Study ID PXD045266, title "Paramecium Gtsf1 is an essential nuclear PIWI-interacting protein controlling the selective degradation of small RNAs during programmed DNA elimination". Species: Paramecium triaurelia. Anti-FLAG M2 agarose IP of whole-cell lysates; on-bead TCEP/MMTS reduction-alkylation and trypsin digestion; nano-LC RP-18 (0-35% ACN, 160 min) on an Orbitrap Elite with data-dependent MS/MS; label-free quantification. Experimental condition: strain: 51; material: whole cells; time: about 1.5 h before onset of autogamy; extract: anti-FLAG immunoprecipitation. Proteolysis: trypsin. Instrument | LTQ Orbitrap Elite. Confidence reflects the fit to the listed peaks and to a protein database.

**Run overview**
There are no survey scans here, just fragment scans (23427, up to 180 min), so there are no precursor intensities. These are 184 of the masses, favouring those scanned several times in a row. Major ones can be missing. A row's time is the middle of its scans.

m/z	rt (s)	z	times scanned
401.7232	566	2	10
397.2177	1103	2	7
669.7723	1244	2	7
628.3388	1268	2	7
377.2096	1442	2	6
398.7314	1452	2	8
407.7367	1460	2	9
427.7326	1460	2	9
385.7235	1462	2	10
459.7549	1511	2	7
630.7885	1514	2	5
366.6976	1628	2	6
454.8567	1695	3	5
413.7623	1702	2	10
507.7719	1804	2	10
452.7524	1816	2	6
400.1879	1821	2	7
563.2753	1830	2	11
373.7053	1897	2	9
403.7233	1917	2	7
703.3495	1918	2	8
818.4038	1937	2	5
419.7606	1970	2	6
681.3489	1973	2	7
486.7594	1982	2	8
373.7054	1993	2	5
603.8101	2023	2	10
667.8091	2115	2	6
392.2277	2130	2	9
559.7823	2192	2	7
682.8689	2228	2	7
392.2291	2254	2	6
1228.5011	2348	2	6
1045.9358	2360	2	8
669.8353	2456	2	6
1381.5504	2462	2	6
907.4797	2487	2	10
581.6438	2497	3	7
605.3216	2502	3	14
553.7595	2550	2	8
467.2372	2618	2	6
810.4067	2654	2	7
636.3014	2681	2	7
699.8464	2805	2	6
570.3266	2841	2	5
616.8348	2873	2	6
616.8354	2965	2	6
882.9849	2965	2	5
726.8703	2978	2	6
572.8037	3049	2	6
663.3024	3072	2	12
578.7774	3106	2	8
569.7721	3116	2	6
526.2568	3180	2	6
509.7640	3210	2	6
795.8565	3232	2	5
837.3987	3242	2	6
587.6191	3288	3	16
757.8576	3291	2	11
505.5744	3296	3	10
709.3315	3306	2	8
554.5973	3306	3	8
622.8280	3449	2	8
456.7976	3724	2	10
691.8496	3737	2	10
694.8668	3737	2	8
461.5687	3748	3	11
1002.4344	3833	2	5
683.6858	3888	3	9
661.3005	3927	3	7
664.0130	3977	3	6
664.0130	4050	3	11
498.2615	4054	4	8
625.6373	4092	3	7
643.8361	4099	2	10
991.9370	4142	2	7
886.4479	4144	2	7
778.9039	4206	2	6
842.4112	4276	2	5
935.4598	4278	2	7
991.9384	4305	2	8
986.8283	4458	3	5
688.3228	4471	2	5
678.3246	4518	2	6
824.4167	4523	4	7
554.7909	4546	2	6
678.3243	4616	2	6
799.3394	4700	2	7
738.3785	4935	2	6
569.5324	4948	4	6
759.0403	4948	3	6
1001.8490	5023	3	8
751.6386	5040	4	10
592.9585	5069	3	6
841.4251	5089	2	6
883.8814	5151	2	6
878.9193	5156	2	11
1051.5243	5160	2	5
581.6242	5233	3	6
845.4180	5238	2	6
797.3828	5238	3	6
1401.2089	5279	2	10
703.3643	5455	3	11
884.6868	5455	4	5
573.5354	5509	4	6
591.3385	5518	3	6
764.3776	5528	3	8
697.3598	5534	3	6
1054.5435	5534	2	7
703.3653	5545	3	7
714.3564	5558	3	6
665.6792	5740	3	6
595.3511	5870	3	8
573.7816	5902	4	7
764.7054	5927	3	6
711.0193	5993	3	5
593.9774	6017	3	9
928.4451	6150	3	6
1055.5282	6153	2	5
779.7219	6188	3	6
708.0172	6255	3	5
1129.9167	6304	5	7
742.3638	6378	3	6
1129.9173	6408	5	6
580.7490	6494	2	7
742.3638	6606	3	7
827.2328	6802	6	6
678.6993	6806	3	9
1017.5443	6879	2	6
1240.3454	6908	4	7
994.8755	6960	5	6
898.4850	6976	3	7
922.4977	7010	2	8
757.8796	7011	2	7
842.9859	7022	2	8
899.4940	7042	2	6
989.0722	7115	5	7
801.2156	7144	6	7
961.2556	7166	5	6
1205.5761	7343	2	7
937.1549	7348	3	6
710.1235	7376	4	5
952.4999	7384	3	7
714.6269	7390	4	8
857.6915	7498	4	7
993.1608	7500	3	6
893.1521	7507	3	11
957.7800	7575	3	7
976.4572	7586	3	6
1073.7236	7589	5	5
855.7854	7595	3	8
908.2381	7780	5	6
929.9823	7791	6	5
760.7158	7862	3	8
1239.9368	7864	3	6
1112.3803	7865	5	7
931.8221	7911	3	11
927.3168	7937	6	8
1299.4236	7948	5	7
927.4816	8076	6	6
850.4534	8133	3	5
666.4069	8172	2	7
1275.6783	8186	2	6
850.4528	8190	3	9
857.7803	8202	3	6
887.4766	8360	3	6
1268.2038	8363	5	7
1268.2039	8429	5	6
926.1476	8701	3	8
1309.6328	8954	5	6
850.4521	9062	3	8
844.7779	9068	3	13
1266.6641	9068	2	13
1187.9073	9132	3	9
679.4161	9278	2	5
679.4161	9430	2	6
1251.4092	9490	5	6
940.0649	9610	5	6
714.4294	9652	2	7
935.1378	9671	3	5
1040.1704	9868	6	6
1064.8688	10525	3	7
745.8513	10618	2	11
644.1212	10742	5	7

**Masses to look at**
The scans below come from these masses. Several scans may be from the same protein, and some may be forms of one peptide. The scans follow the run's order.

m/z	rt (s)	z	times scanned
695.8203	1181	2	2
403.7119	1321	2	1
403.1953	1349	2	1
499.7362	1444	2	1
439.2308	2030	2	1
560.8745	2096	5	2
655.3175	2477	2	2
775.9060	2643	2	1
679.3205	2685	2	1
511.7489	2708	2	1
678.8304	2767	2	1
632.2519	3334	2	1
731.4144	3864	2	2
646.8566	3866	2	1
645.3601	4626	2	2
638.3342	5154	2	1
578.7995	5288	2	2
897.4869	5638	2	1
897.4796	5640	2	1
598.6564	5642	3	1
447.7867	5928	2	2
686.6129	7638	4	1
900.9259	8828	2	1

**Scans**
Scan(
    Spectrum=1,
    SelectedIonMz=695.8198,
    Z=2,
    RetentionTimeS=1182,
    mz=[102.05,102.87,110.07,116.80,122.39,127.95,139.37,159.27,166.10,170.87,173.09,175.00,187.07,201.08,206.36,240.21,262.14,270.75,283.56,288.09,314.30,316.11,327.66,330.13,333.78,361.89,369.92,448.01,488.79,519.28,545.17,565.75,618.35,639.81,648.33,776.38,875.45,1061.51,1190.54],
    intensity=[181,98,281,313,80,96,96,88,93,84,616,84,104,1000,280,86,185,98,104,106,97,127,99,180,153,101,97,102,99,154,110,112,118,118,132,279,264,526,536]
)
Peak annotations: 173.09 is a(2), 1190.54 is y(10), 1061.51 is y(9), 776.38 is y(6), 875.45 is y(7), 262.14 is y(2), 330.13 is b(3), 519.28 is y(4), 648.33 is y(5), 316.11 is internal EEG
Suggested sequence: AEEGEVQEEKDK
Conf.: secure, 99%
Protein: Histidine kinase/HSP90-like ATPase domain-containing protein (POCTA_138.1.T0600092, A0A8S1VQE0, Paramecium octaurelia)

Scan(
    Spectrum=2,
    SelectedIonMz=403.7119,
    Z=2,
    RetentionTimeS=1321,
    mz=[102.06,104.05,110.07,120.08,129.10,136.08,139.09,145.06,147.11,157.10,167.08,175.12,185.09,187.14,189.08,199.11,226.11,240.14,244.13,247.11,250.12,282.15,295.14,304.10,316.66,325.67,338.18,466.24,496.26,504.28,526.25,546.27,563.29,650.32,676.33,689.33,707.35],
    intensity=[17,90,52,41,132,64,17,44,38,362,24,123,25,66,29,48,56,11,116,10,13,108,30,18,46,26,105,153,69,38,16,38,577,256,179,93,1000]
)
Peak annotations: 707.35 is y(6), 563.29 is y(4), 157.10 is b(2), 650.32 is y(5), 466.24 is y(3), 129.10 is a(2), 175.12 is y(1), 244.13 is b(3), 282.15 is y(4)²⁺, 338.18 is y(2), 689.33 is y(6)-H2O, 136.08 is immonium Y, 316.66 is y(5)-H2O²⁺, 145.06 is internal GS, 546.27 is y(4)-NH3, 325.67 is y(5)²⁺, 185.09 is internal SP, 167.08 is internal SP-H2O, 139.09 is b(2)-H2O
Suggested sequence: VGSPQYR
Conf.: secure, 99%
Protein: 60S ribosomal protein L8 (POCTA_138.1.T0430197, A0A8S1UH11, Paramecium octaurelia)

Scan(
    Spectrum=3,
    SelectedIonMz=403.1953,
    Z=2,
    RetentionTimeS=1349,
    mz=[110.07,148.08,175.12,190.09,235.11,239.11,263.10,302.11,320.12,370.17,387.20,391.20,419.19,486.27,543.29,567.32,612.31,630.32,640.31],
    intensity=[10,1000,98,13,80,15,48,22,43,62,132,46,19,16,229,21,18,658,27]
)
Peak annotations: 387.20 is y(3), 175.12 is y(1), 235.11 is b(2), 370.17 is y(3)-NH3, 391.20 is a(4), 640.31 is y(6)-H2O, 419.19 is b(4)
Suggested sequence: FSSPDPR
Conf.: probable, 90%
Protein: EF-hand domain-containing protein (PSON_ATCC_30995.1.T0250023, A0A8S1LLA9, Paramecium sonneborni)

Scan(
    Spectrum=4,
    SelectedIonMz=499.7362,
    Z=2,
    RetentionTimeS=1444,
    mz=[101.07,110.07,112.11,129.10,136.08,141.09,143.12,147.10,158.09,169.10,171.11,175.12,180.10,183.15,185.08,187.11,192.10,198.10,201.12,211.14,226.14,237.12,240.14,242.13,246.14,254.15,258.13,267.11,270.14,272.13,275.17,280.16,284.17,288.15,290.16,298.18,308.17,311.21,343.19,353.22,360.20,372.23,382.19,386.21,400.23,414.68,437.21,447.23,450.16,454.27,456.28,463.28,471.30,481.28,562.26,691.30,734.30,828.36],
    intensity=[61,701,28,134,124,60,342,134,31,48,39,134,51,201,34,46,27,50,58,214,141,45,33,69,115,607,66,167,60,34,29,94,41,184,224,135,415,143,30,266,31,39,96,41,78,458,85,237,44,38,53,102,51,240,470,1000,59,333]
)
Peak annotations: 691.30 is y(6), 110.07 is immonium H, 562.26 is y(5), 414.68 is y(7)²⁺, 308.17 is b(3), 143.12 is a(2), 828.36 is y(7), 447.23 is y(4), 290.16 is b(3)-H2O, 267.11 is internal HE, 175.12 is y(1), 171.11 is b(2), 158.09 is y(1)-NH3, 360.20 is y(3)
Suggested sequence: GIHEDSANR
Conf.: secure, 99%
Protein: Histidine kinase/HSP90-like ATPase domain-containing protein (POCTA_138.1.T0600092, A0A8S1VQE0, Paramecium octaurelia)

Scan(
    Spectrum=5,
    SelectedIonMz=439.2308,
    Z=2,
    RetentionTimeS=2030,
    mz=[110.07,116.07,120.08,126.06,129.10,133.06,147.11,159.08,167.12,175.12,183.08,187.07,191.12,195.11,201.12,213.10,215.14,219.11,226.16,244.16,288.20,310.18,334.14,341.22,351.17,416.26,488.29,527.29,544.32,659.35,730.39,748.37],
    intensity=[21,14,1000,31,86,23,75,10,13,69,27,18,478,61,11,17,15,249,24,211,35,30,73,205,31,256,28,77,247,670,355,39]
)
Peak annotations: 120.08 is immonium F, 659.35 is y(6), 191.12 is a(2), 730.39 is y(7), 416.26 is y(4), 219.11 is b(2), 544.32 is y(5), 527.29 is y(5)-NH3, 334.14 is b(3), 175.12 is y(1), 288.20 is y(2), 187.07 is internal AD, 159.08 is internal AD-CO
Suggested sequence: FADQGALR
Conf.: secure, 99%
Protein: Uncharacterized protein (POCTA_138.1.T1360070, A0A8S1XW23, Paramecium octaurelia)

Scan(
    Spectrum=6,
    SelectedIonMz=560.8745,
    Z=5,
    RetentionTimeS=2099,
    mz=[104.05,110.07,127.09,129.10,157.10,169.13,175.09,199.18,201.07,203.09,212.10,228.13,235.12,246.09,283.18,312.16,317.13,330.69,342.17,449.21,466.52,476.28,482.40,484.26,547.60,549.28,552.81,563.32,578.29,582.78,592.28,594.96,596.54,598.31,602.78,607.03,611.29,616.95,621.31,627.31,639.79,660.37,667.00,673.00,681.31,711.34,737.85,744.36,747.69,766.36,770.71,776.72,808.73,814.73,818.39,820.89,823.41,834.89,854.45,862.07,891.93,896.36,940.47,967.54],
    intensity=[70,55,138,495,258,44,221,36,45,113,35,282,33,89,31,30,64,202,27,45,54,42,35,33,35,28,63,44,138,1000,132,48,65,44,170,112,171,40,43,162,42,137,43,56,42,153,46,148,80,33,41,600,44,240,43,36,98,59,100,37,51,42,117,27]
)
Peak annotations: 776.72 is y(22)³⁺, 129.10 is a(2), 228.13 is b(3), 157.10 is b(2), 814.73 is y(23)³⁺, 330.69 is y(6)²⁺, 627.31 is y(18)³⁺, 711.34 is y(20)³⁺, 744.36 is y(21)³⁺, 660.37 is y(6), 940.47 is y(18)²⁺, 203.09 is internal AM, 854.45 is y(8), 823.41 is y(16)²⁺, 104.05 is immonium M, 317.13 is internal AMN, 673.00 is y(19)³⁺, 110.07 is immonium H, 891.93 is y(17)²⁺, 594.96 is y(17)³⁺, 449.21 is internal PVDH, 563.32 is y(5), 476.28 is y(4), 212.10 is internal NP, 235.12 is internal HP, 766.36 is b(8)-H2O, 484.26 is y(9)²⁺, 312.16 is internal PVD, 549.28 is y(16)³⁺, 967.54 is y(9)
Suggested sequence: GVAMNPVDHPHGGGNQQHIGHPSTLSR
Conf.: secure, 99%
Protein: 60S ribosomal protein L8 (POCTA_138.1.T0430197, A0A8S1UH11, Paramecium octaurelia)

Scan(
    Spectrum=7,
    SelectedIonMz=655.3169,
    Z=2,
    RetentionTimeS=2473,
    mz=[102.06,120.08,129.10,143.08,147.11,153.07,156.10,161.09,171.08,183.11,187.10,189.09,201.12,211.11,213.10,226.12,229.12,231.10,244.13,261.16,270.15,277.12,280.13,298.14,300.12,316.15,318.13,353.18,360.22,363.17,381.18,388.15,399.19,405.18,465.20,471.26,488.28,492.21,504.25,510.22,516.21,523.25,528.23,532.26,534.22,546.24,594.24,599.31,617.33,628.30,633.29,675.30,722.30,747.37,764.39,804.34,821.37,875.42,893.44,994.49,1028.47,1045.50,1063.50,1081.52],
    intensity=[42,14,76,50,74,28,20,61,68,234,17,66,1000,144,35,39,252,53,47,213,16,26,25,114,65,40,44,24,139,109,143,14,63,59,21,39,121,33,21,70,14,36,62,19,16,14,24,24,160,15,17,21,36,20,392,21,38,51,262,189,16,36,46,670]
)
Peak annotations: 201.12 is a(2), 1081.52 is y(9), 764.39 is y(6), 893.44 is y(7), 229.12 is b(2), 261.16 is y(2), 994.49 is y(8), 617.33 is y(5), 211.11 is b(2)-H2O, 360.22 is y(3), 488.28 is y(4), 298.14 is b(3)-H2O, 147.11 is y(1), 171.08 is internal ST-H2O, 189.09 is internal ST, 300.12 is internal STE-H2O, 399.19 is b(4)-H2O, 528.23 is b(5)-H2O, 161.09 is internal ST-CO, 405.18 is internal FEQ, 231.10 is internal TE, 875.42 is y(7)-H2O, 244.13 is y(2)-NH3, 1063.50 is y(9)-H2O, 318.13 is internal STE, 102.06 is a(1), 316.15 is b(3), 471.26 is y(4)-NH3, 277.12 is internal EF, 599.31 is y(5)-H2O, 504.25 is internal FEQV, 465.20 is internal STEF, 675.30 is b(6)-H2O, 804.34 is b(7)-H2O, 747.37 is y(6)-NH3, 532.26 is y(9)-H2O²⁺, 534.22 is internal EFEQ, 546.24 is b(5), 120.08 is immonium F
Suggested sequence: EVSTEFEQVNK
Conf.: secure, 99%
Protein: Histidine kinase/HSP90-like ATPase domain-containing protein (POCTA_138.1.T0600092, A0A8S1VQE0, Paramecium octaurelia)

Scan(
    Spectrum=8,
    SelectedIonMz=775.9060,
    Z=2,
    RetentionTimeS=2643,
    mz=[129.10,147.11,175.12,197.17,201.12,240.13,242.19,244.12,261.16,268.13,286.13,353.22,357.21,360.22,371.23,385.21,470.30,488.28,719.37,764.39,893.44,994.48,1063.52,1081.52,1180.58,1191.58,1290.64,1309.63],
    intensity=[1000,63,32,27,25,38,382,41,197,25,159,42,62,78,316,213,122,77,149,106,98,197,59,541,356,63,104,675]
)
Relative to scan 7, the neutral mass is about 241.18 Da heavier. Recurring here: that scan's y(1), y(2), y(3), y(4), y(6), y(7), y(8) and y(9). Moved by the same mass: that scan's b(2) to 470.30 (b(4) here).
Peak annotations: 129.10 is y(1)-H2O, 1309.63 is y(11), 1081.52 is y(9), 242.19 is b(2), 1180.58 is y(10), 371.23 is b(3), 385.21 is b(7)-H2O²⁺, 994.48 is y(8), 261.16 is y(2), 719.37 is y(12)²⁺, 470.30 is b(4), 764.39 is y(6), 893.44 is y(7), 360.22 is y(3), 488.28 is y(4), 147.11 is y(1), 1191.58 is b(10), 357.21 is internal KEV, 353.22 is b(3)-H2O
Suggested sequence: IKEVSTEFEQVNK
Conf.: secure, 99%
Protein: Histidine kinase/HSP90-like ATPase domain-containing protein (POCTA_138.1.T0600092, A0A8S1VQE0, Paramecium octaurelia)

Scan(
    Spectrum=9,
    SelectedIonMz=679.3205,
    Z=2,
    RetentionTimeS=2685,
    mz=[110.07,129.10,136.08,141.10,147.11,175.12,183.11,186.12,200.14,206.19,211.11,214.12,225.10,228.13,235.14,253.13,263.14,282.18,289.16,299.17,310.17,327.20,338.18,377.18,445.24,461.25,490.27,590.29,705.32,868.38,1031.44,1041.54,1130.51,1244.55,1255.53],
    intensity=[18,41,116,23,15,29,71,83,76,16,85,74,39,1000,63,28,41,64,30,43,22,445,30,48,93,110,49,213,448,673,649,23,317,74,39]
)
Peak annotations: 228.13 is b(2), 868.38 is y(8), 1031.44 is y(9), 705.32 is y(7), 327.20 is b(3), 1130.51 is y(10), 590.29 is y(6), 136.08 is immonium Y, 461.25 is y(5), 211.11 is b(2)-NH3, 186.12 is internal NV-CO, 200.14 is a(2), 214.12 is internal NV, 1244.55 is y(11), 235.14 is internal VY-CO, 490.27 is b(4), 377.18 is internal NVY, 263.14 is internal VY, 289.16 is y(3), 175.12 is y(1), 310.17 is b(3)-NH3
Suggested sequence: INVYYN(deam)EATGGR
Conf.: secure, 99%
Protein: Tubulin beta chain (POCTA_138.1.T1010017, A0A8S1YPB3, Paramecium octaurelia)

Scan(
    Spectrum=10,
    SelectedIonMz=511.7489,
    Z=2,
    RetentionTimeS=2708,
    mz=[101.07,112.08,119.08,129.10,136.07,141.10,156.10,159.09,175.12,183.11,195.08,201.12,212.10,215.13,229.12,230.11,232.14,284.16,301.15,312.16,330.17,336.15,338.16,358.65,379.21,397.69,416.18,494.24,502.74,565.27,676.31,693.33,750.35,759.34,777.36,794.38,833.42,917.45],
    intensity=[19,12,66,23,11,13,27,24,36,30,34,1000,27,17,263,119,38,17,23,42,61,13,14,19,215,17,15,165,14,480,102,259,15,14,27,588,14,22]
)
Peak annotations: 201.12 is a(2), 794.38 is y(7), 565.27 is y(5), 229.12 is b(2), 693.33 is y(6), 379.21 is y(3), 494.24 is y(4), 676.31 is y(6)-NH3, 330.17 is b(3), 312.16 is b(3)-H2O, 232.14 is y(2), 175.12 is y(1), 777.36 is y(7)-NH3, 301.15 is internal TQA, 101.07 is immonium Q, 397.69 is y(7)²⁺, 416.18 is internal TQAD, 502.74 is parent-H2O²⁺, 338.16 is y(6)-H2O²⁺
Suggested sequence: DITQADFGR
Conf.: secure, 99%
Protein: Adenosylhomocysteinase (POCTA_138.1.T0090144, A0A8S1SFF9, Paramecium octaurelia)

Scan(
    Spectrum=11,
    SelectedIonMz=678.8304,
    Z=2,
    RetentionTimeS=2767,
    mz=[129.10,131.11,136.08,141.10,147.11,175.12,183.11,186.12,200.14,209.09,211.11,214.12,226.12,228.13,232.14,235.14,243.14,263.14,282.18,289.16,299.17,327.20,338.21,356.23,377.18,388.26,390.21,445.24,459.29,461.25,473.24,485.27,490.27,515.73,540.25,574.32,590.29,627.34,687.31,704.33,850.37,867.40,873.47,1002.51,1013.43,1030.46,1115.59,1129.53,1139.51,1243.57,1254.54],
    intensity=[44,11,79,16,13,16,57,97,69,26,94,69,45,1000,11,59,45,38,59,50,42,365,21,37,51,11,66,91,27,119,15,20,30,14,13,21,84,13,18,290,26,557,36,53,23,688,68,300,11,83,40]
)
Relative to scan 9, this peptide measures about 0.98 Da lighter. Recurring here: that scan's b(2), b(3), b(4), y(1), y(3), y(5) and y(6). Shifted by that mass: that scan's y(7) to 704.33, y(8) to 867.40, y(9) to 1030.46, y(10) to 1129.53, y(11) to 1243.57.
Peak annotations: 228.13 is b(2), 1030.46 is y(9), 867.40 is y(8), 327.20 is b(3), 1129.53 is y(10), 704.33 is y(7), 461.25 is y(5), 186.12 is internal NV-CO, 211.11 is b(2)-NH3, 590.29 is y(6), 1243.57 is y(11), 136.08 is immonium Y, 214.12 is internal NV, 200.14 is a(2), 390.21 is y(4), 235.14 is internal VY-CO, 377.18 is internal NVY, 289.16 is y(3), 263.14 is internal VY, 490.27 is b(4), 850.37 is y(8)-NH3, 1013.43 is y(9)-NH3, 687.31 is y(7)-NH3, 175.12 is y(1), 473.24 is b(4)-NH3, 515.73 is y(9)²⁺, 540.25 is internal NVYY, 232.14 is y(2)
Suggested sequence: INVYYNEATGGR
Conf.: secure, 99%
Protein: Tubulin beta chain (POCTA_138.1.T1010017, A0A8S1YPB3, Paramecium octaurelia)

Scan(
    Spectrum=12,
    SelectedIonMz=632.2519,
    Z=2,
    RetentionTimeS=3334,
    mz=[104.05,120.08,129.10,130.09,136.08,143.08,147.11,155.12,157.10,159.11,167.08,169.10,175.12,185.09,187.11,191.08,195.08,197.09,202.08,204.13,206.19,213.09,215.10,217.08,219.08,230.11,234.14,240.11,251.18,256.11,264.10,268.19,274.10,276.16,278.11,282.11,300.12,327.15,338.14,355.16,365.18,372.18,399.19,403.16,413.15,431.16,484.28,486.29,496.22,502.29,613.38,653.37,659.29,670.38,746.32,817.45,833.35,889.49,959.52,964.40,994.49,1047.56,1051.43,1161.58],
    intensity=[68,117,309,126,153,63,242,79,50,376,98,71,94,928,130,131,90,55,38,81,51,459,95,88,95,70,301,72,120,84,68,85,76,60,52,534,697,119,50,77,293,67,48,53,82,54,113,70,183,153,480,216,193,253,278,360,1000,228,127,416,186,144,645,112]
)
Peak annotations: 833.35 is y(7), 185.09 is a(2), 300.12 is b(3), 1051.43 is y(9), 282.11 is b(3)-H2O, 213.09 is b(2), 964.40 is y(8), 129.10 is y(1)-H2O, 234.14 is y(2), 365.18 is y(3), 746.32 is y(6), 147.11 is y(1), 659.29 is y(5), 496.22 is y(4), 136.08 is immonium Y, 191.08 is internal SM-CO, 130.09 is y(1)-NH3, 219.08 is internal SM, 195.08 is b(2)-H2O, 413.15 is b(4)-H2O, 104.05 is immonium M, 431.16 is b(4), 403.16 is a(4), 338.14 is internal SSY
Suggested sequence: DPSMSSYMMSK
Conf.: probable, 90%
Protein: Histidine kinase/HSP90-like ATPase domain-containing protein (POCTA_138.1.T0600092, A0A8S1VQE0, Paramecium octaurelia)

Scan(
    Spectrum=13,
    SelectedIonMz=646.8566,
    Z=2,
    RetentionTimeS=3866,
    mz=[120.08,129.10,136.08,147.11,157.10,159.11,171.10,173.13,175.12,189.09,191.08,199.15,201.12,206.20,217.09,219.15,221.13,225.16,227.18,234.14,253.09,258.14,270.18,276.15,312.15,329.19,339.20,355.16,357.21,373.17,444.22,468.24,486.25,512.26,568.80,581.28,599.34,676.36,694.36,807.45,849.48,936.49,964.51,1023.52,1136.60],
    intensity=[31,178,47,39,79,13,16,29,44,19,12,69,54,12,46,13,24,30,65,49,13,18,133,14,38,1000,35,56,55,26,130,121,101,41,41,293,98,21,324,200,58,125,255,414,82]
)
Peak annotations: 329.19 is y(3), 1023.52 is y(9), 694.36 is y(6), 581.28 is y(5), 964.51 is b(9), 807.45 is y(7), 129.10 is a(2), 270.18 is b(3), 444.22 is y(4), 936.49 is y(8), 468.24 is b(5)-H2O, 486.25 is b(5), 599.34 is b(6), 1136.60 is y(10), 157.10 is b(2), 227.18 is internal II, 849.48 is b(8), 357.21 is b(4), 201.12 is internal IS, 175.12 is y(1), 568.80 is y(10)²⁺, 512.26 is y(9)²⁺, 339.20 is b(4)-H2O, 173.13 is internal IS-CO, 253.09 is internal HD
Suggested sequence: GVISEIIHDPGR
Conf.: probable, 90%
Protein: 60S ribosomal protein L8 (POCTA_138.1.T0430197, A0A8S1UH11, Paramecium octaurelia)

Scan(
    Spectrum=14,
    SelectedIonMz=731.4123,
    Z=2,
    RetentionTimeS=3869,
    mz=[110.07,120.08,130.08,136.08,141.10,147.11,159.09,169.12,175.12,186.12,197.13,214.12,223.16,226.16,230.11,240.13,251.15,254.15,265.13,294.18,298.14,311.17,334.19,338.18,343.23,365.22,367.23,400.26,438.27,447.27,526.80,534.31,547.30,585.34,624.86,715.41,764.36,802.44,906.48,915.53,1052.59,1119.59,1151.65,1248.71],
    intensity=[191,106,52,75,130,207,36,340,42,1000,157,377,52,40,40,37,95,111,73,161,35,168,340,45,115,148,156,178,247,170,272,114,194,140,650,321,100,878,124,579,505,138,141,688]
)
Peak annotations: 186.12 is a(2), 802.44 is y(8), 1248.71 is y(12), 624.86 is y(12)²⁺, 915.53 is y(9), 1052.59 is y(10), 214.12 is b(2), 334.19 is internal PVH, 715.41 is y(7), 526.80 is y(10)²⁺, 147.11 is y(1), 547.30 is b(5), 110.07 is immonium H, 400.26 is y(4), 447.27 is internal PVHI, 311.17 is b(3), 197.13 is internal VP, 1151.65 is y(11), 1119.59 is b(11), 343.23 is y(3), 534.31 is internal PVHIS, 254.15 is internal GPV, 120.08 is immonium F, 251.15 is internal HI, 223.16 is internal HI-CO, 338.18 is internal HIS
Suggested sequence: NVPVHISPAFGPVK
Conf.: secure, 99%
Protein: Small ribosomal subunit protein uS17 N-terminal domain-containing protein (POCTA_138.1.T1000093, A0A8S1YAR1, Paramecium octaurelia)

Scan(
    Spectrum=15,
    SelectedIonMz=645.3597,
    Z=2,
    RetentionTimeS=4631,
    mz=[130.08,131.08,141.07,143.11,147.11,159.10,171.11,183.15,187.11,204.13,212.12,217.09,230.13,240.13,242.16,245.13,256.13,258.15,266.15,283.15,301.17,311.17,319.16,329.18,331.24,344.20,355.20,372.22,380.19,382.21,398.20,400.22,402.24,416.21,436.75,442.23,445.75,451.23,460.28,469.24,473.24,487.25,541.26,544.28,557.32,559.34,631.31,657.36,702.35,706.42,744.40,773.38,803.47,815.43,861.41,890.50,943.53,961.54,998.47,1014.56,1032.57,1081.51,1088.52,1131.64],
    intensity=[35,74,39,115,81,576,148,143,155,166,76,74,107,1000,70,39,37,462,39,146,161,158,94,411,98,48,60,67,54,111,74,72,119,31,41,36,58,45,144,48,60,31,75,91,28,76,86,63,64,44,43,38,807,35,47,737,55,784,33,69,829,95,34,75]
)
Peak annotations: 240.13 is b(3)-H2O, 1032.57 is y(10), 803.47 is y(7), 961.54 is y(9), 890.50 is y(8), 258.15 is b(3), 329.18 is b(4), 311.17 is b(4)-H2O, 187.11 is internal SV, 171.11 is internal VA, 460.28 is y(4), 402.24 is y(7)²⁺, 382.21 is b(5)-H2O, 331.24 is y(3), 544.28 is internal PFVEA, 147.11 is y(1), 1131.64 is y(11), 131.08 is a(2), 400.22 is b(5), 1014.56 is y(10)-H2O, 372.22 is a(5), 657.36 is internal PFVEAL, 473.24 is internal PFVE, 445.75 is y(8)²⁺, 943.53 is y(9)-H2O, 469.24 is b(6)-H2O, 344.20 is internal PFV, 706.42 is y(6), 436.75 is y(8)-H2O²⁺, 245.13 is internal PF, 256.13 is internal ASP, 487.25 is b(6), 557.32 is y(11)-H2O²⁺
Suggested sequence: ASVAASPFVEALK
Conf.: secure, 99%
Protein: Histidine kinase/HSP90-like ATPase domain-containing protein (POCTA_138.1.T0600092, A0A8S1VQE0, Paramecium octaurelia)

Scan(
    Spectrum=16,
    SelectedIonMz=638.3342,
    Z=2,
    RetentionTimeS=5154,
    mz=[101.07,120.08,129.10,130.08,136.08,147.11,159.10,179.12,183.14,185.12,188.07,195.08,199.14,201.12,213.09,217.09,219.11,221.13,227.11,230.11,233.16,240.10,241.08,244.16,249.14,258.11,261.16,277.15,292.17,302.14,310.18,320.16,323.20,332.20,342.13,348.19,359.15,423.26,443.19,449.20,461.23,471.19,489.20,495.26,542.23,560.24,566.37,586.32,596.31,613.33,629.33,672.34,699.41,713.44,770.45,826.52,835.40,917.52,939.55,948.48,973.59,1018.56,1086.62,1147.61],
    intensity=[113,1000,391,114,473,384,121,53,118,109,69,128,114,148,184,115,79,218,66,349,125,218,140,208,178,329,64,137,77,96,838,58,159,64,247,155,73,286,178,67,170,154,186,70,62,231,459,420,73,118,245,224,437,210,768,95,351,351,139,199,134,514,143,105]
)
Peak annotations: 120.08 is immonium F, 310.18 is y(2), 770.45 is y(6), 1018.56 is y(8), 136.08 is immonium Y, 699.41 is y(5), 586.32 is y(4), 147.11 is y(1), 917.52 is y(7), 835.40 is b(7)-H2O, 230.11 is a(2), 258.11 is b(2), 423.26 is y(3), 342.13 is b(3)-NH3, 629.33 is parent-H2O²⁺, 560.24 is b(5)-NH3, 672.34 is b(6)-H2O, 240.10 is b(2)-H2O, 948.48 is b(8)-H2O, 489.20 is b(4)-NH3, 348.19 is internal ALY, 241.08 is b(2)-NH3, 277.15 is internal LY, 101.07 is a(1), 1147.61 is y(9), 219.11 is internal FA, 292.17 is y(2)-H2O, 359.15 is b(3), 495.26 is internal FALY, 449.20 is internal ETFA, 332.20 is internal FAL, 320.16 is internal TFA
Suggested sequence: QETFALYIYK
Conf.: secure, 99%
Protein: Core Histone H2A/H2B/H3 domain-containing protein (POCTA_138.1.T1330048, A0A8S1XTH8, Paramecium octaurelia)

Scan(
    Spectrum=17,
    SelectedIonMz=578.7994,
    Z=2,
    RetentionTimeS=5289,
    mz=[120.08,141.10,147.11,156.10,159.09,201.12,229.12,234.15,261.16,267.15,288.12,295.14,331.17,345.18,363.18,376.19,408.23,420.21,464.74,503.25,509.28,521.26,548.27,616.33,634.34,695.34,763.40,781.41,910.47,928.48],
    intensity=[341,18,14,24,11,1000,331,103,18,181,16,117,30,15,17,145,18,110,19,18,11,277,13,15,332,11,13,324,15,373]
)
Peak annotations: 201.12 is a(2), 928.48 is y(8), 120.08 is immonium F, 634.34 is y(6), 229.12 is b(2), 781.41 is y(7), 521.26 is y(5), 267.15 is internal FF-CO, 376.19 is b(3), 295.14 is internal FF, 420.21 is y(4), 234.15 is y(2), 464.74 is y(8)²⁺, 408.23 is internal IFF, 503.25 is y(5)-H2O, 261.16 is internal IF, 363.18 is y(3), 288.12 is internal TGE, 345.18 is y(3)-H2O, 616.33 is y(6)-H2O, 910.47 is y(8)-H2O, 147.11 is y(1), 763.40 is y(7)-H2O, 509.28 is internal FFIT
Suggested sequence: DIFFITGESK
Conf.: secure, 99%
Protein: Histidine kinase/HSP90-like ATPase domain-containing protein (POCTA_138.1.T0600092, A0A8S1VQE0, Paramecium octaurelia)

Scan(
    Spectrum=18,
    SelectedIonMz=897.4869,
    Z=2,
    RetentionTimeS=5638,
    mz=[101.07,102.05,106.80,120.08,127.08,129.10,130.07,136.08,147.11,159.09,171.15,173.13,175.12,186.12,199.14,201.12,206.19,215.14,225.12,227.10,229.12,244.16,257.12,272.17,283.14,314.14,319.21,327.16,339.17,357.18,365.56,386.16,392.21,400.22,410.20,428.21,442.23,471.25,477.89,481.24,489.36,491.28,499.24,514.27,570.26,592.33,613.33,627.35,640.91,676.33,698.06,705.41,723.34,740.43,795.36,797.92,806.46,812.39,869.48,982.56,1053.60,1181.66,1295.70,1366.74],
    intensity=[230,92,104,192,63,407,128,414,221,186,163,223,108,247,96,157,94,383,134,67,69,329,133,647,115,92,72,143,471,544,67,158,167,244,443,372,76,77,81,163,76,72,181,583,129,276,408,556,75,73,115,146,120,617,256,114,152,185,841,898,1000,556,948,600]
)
Peak annotations: 1053.60 is y(9), 1295.70 is y(11), 982.56 is y(8), 869.48 is y(7), 272.17 is y(2), 1366.74 is y(12), 514.27 is y(4), 627.35 is y(5), 1181.66 is y(10), 357.18 is b(3), 339.17 is b(3)-H2O, 410.20 is b(4)-H2O, 215.14 is a(2), 428.21 is b(4), 795.36 is b(8)-NH3, 400.22 is y(3), 101.07 is immonium Q, 812.39 is b(8), 499.24 is b(5), 481.24 is b(5)-H2O, 225.12 is b(2)-H2O, 257.12 is internal NAA, 723.34 is b(7)-H2O, 175.12 is y(1), 314.14 is internal ANQ, 442.23 is internal QALE
Suggested sequence: EINAANQALELLNQPR
Conf.: probable, 90%
Protein: a variant or close relative of Uncharacterized protein (POCTA_138.1.T1360070, A0A8S1XW23, Paramecium octaurelia)

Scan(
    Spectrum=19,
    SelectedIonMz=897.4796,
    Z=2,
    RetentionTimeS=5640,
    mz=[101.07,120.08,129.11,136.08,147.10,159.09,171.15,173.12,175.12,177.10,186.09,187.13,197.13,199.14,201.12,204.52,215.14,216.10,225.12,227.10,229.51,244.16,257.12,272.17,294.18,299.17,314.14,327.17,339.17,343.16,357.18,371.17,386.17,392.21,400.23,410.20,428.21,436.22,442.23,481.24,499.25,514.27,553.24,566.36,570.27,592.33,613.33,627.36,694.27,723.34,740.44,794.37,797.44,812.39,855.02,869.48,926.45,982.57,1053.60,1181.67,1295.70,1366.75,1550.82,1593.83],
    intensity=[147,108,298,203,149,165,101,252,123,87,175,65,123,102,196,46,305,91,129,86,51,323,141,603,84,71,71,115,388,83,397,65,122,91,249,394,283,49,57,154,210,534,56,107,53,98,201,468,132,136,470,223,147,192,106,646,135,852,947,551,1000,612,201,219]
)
The same precursor as scan 18 and at about the same time. Recurring here: scan 18's y(4), y(5), y(7), y(8), y(9), y(10), y(11) and y(12).
Peak annotations: 1295.70 is y(11), 1053.60 is y(9), 982.57 is y(8), 869.48 is y(7), 1366.75 is y(12), 272.17 is y(2), 1181.67 is y(10), 514.27 is y(4), 740.44 is y(6), 627.36 is y(5), 357.18 is b(3), 410.20 is b(4)-H2O, 339.17 is b(3)-H2O, 215.14 is a(2), 129.11 is immonium R, 428.21 is b(4), 400.23 is y(3), 794.37 is b(8)-H2O, 499.25 is b(5), 812.39 is b(8), 186.09 is internal NA, 481.24 is b(5)-H2O, 101.07 is immonium Q, 257.12 is internal NAA, 723.34 is b(7)-H2O, 225.12 is b(2)-H2O, 175.12 is y(1), 299.17 is internal INA, 314.14 is internal ANQ, 371.17 is internal NAAN, 442.23 is internal QALE
Suggested sequence: EINAANQALELLNQPR
Conf.: secure, 99%
Protein: a variant or close relative of Uncharacterized protein (POCTA_138.1.T1360070, A0A8S1XW23, Paramecium octaurelia)

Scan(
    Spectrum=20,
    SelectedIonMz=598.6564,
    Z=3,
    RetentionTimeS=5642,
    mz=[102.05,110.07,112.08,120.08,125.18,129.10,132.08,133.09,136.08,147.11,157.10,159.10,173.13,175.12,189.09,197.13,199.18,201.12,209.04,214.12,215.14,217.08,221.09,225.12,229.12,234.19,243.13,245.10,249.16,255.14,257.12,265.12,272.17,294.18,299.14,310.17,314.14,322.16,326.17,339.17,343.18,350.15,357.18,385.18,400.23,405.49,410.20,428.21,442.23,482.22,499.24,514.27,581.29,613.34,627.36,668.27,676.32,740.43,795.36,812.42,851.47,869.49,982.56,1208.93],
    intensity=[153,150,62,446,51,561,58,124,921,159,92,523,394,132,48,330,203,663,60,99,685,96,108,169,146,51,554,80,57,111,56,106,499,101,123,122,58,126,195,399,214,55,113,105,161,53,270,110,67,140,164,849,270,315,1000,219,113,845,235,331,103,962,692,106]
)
Same neutral mass as scan 19, at another charge and at about the same time. Recurring here: scan 19's y(1), y(2), y(3), y(4), y(5), y(6), y(7) and y(8).
Peak annotations: 627.36 is y(5), 869.49 is y(7), 514.27 is y(4), 740.43 is y(6), 982.56 is y(8), 215.14 is a(2), 272.17 is y(2), 339.17 is b(3)-H2O, 410.20 is b(4)-H2O, 795.36 is b(8)-NH3, 225.12 is b(2)-H2O, 499.24 is b(5), 400.23 is y(3), 102.05 is a(1), 482.22 is b(5)-NH3, 175.12 is y(1), 357.18 is b(3), 255.14 is y(2)-NH3, 428.21 is b(4), 385.18 is internal AANQ, 851.47 is y(7)-H2O, 442.23 is internal QALE, 314.14 is internal ANQ, 257.12 is internal NAA
Suggested sequence: EINAANQALELLNQPR
Conf.: secure, 99%
Protein: a variant or close relative of Uncharacterized protein (POCTA_138.1.T1360070, A0A8S1XW23, Paramecium octaurelia)

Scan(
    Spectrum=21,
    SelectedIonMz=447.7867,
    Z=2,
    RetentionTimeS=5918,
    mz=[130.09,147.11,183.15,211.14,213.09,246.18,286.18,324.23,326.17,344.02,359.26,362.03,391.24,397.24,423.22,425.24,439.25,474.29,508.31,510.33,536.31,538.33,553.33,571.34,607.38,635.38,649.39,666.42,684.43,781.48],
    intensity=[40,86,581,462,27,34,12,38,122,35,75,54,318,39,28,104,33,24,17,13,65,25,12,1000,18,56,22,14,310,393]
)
Peak annotations: 571.34 is y(5), 183.15 is a(2), 211.14 is b(2), 781.48 is y(7), 391.24 is y(7)²⁺, 684.43 is y(6), 326.17 is internal LPD, 425.24 is internal PDIV, 147.11 is y(1), 536.31 is b(5), 635.38 is internal PLPDIV, 130.09 is y(1)-NH3, 324.23 is b(3), 246.18 is y(2), 439.25 is internal LPDI, 423.22 is internal PLPD, 213.09 is internal PD, 474.29 is y(4), 649.39 is b(6), 508.31 is a(5), 666.42 is y(6)-H2O, 286.18 is y(5)²⁺, 553.33 is y(5)-H2O
Suggested sequence: IPLPDIVK
Conf.: favoured, 75%
Protein: Uncharacterized protein (POCTA_138.1.T0710179, A0A8S1VPL6, Paramecium octaurelia), if the peptide is right

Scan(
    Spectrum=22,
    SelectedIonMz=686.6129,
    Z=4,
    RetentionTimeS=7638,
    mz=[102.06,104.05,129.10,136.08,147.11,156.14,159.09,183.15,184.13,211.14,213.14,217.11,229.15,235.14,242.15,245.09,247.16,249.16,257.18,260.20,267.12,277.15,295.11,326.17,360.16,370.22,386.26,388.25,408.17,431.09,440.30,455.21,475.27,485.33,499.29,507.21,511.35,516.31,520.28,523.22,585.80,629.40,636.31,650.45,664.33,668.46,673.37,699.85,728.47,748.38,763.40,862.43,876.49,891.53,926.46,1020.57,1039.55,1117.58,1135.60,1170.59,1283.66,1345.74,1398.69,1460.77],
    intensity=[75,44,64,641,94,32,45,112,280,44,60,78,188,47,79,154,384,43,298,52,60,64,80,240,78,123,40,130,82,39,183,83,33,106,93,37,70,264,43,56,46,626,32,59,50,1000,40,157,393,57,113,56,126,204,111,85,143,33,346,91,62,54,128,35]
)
Peak annotations: 136.08 is immonium Y, 629.40 is y(5), 728.47 is y(6), 1135.60 is y(9), 516.31 is y(4), 326.17 is internal IDP, 891.53 is y(7), 699.85 is b(11)²⁺, 1039.55 is b(8), 1398.69 is b(11), 876.49 is b(7), 763.40 is b(6), 147.11 is y(1), 499.29 is y(4)-NH3, 1170.59 is b(9), 1020.57 is y(8), 455.21 is internal PIDE, 295.11 is internal YM, 360.16 is internal MID, 102.06 is immonium E, 129.10 is b(2)²⁺, 277.15 is internal IY, 1283.66 is b(10), 267.12 is internal YM-CO, 748.38 is b(12)²⁺, 862.43 is b(14)²⁺, 523.22 is internal YMID, 1345.74 is y(11), 260.20 is y(2), 664.33 is b(5), 585.80 is b(9)²⁺, 211.14 is internal PI, 104.05 is immonium M, 520.28 is b(8)²⁺, 249.16 is internal IY-CO, 673.37 is y(11)²⁺, 507.21 is internal DYEV, 1460.77 is y(12), 1117.58 is y(9)-H2O
Suggested sequence: KKDYEVIYMIDPIDEYVIQQLK
Conf.: uncertain, 50%
Lower-ranked matches: KKDYEVLYMIDPIDEYVIQQLK (uncertain, 50%)
Protein: Histidine kinase/HSP90-like ATPase domain-containing protein (POCTA_138.1.T0600092, A0A8S1VQE0, Paramecium octaurelia)

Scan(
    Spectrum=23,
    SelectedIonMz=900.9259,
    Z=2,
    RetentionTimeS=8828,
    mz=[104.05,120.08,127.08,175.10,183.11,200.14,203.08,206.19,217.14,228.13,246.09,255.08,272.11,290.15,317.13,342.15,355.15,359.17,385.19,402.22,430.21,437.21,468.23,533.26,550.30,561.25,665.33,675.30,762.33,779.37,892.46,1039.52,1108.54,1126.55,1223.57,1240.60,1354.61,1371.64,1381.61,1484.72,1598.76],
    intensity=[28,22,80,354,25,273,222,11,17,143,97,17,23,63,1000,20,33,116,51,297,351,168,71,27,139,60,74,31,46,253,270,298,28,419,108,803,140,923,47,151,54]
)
Peak annotations: 317.13 is b(3), 1371.64 is y(11), 1240.60 is y(10), 1126.55 is y(9), 430.21 is b(4), 1039.52 is y(8), 402.22 is a(4), 200.14 is internal NI-CO, 892.46 is y(7), 779.37 is y(6), 203.08 is b(2), 437.21 is y(3), 1484.72 is y(12), 228.13 is internal NI, 1354.61 is y(11)-NH3, 550.30 is y(4), 1223.57 is y(10)-NH3, 246.09 is internal MN, 665.33 is y(5), 290.15 is y(2), 561.25 is b(5), 1598.76 is y(13), 762.33 is b(7), 675.30 is b(6), 104.05 is immonium M, 1108.54 is y(9)-H2O, 533.26 is a(5), 120.08 is immonium F
Suggested sequence: AMNIMNSFINDIFDR
Conf.: secure, 99%
Protein: Core Histone H2A/H2B/H3 domain-containing protein (POCTA_138.1.T1330048, A0A8S1XTH8, Paramecium octaurelia)

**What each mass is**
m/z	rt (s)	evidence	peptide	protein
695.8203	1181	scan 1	AEEGEVQEEKDK	Histidine kinase/HSP90-like ATPase domain-containing protein (A0A8S1VQE0)
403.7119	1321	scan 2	VGSPQYR	60S ribosomal protein L8 (A0A8S1UH11)
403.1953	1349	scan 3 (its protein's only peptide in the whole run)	FSSPDPR	EF-hand domain-containing protein (A0A8S1LLA9) (rests on one peptide)
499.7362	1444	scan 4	GIHEDSANR	Histidine kinase/HSP90-like ATPase domain-containing protein (A0A8S1VQE0)
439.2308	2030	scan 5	FADQGALR	Uncharacterized protein (A0A8S1XW23)
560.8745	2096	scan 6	GVAMNPVDHPHGGGNQQHIGHPSTLSR	60S ribosomal protein L8 (A0A8S1UH11)
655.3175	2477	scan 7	EVSTEFEQVNK	Histidine kinase/HSP90-like ATPase domain-containing protein (A0A8S1VQE0)
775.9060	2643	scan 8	IKEVSTEFEQVNK	Histidine kinase/HSP90-like ATPase domain-containing protein (A0A8S1VQE0)
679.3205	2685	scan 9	INVYYN(deam)EATGGR	Tubulin beta chain (A0A8S1YPB3)
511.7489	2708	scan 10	DITQADFGR	Adenosylhomocysteinase (A0A8S1SFF9)
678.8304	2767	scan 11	INVYYNEATGGR	Tubulin beta chain (A0A8S1YPB3)
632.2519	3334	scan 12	DPSMSSYMMSK	Histidine kinase/HSP90-like ATPase domain-containing protein (A0A8S1VQE0)
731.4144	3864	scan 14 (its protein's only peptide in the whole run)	NVPVHISPAFGPVK	Small ribosomal subunit protein uS17 N-terminal domain-containing protein (A0A8S1YAR1) (rests on one peptide)
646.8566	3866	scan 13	GVISEIIHDPGR	60S ribosomal protein L8 (A0A8S1UH11)
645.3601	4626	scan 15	ASVAASPFVEALK	Histidine kinase/HSP90-like ATPase domain-containing protein (A0A8S1VQE0)
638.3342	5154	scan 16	QETFALYIYK	Core Histone H2A/H2B/H3 domain-containing protein (A0A8S1XTH8)
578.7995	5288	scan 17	DIFFITGESK	Histidine kinase/HSP90-like ATPase domain-containing protein (A0A8S1VQE0)
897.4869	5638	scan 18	EINAANQALELLNQPR	a variant or close relative of Uncharacterized protein (A0A8S1XW23)
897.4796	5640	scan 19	EINAANQALELLNQPR	a variant or close relative of Uncharacterized protein (A0A8S1XW23)
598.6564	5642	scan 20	EINAANQALELLNQPR	a variant or close relative of Uncharacterized protein (A0A8S1XW23)
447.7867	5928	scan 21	IPLPDIVK (uncertain)	Uncharacterized protein (A0A8S1VPL6), if the peptide is right
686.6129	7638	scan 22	KKDYEVIYMIDPIDEYVIQQLK (I or L uncertain)	Histidine kinase/HSP90-like ATPase domain-containing protein (A0A8S1VQE0)
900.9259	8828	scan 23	AMNIMNSFINDIFDR	Core Histone H2A/H2B/H3 domain-containing protein (A0A8S1XTH8)

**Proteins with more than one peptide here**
- Scans 1, 4, 7, 8, 12, 15, 17 and 22: 8 peptides of Histidine kinase/HSP90-like ATPase domain-containing protein (POCTA_138.1.T0600092, A0A8S1VQE0, Paramecium octaurelia). These scans cover residues 237-248, 256-268, 424-432, 466-510 and 597-607 of its 708 residues.
- Scans 2, 6 and 13: 3 peptides of 60S ribosomal protein L8 (POCTA_138.1.T0430197, A0A8S1UH11, Paramecium octaurelia). These scans cover residues 25-31, 44-55 and 202-228 of its 267 residues.
- Scans 5, 18, 19 and 20: 2 peptides of Uncharacterized protein (POCTA_138.1.T1360070, A0A8S1XW23, Paramecium octaurelia) or of its close relatives.
- Scans 16 and 23: 2 peptides of Core Histone H2A/H2B/H3 domain-containing protein (POCTA_138.1.T1330048, A0A8S1XTH8, Paramecium octaurelia). These scans cover residues 38-47 and 62-76 of its 128 residues.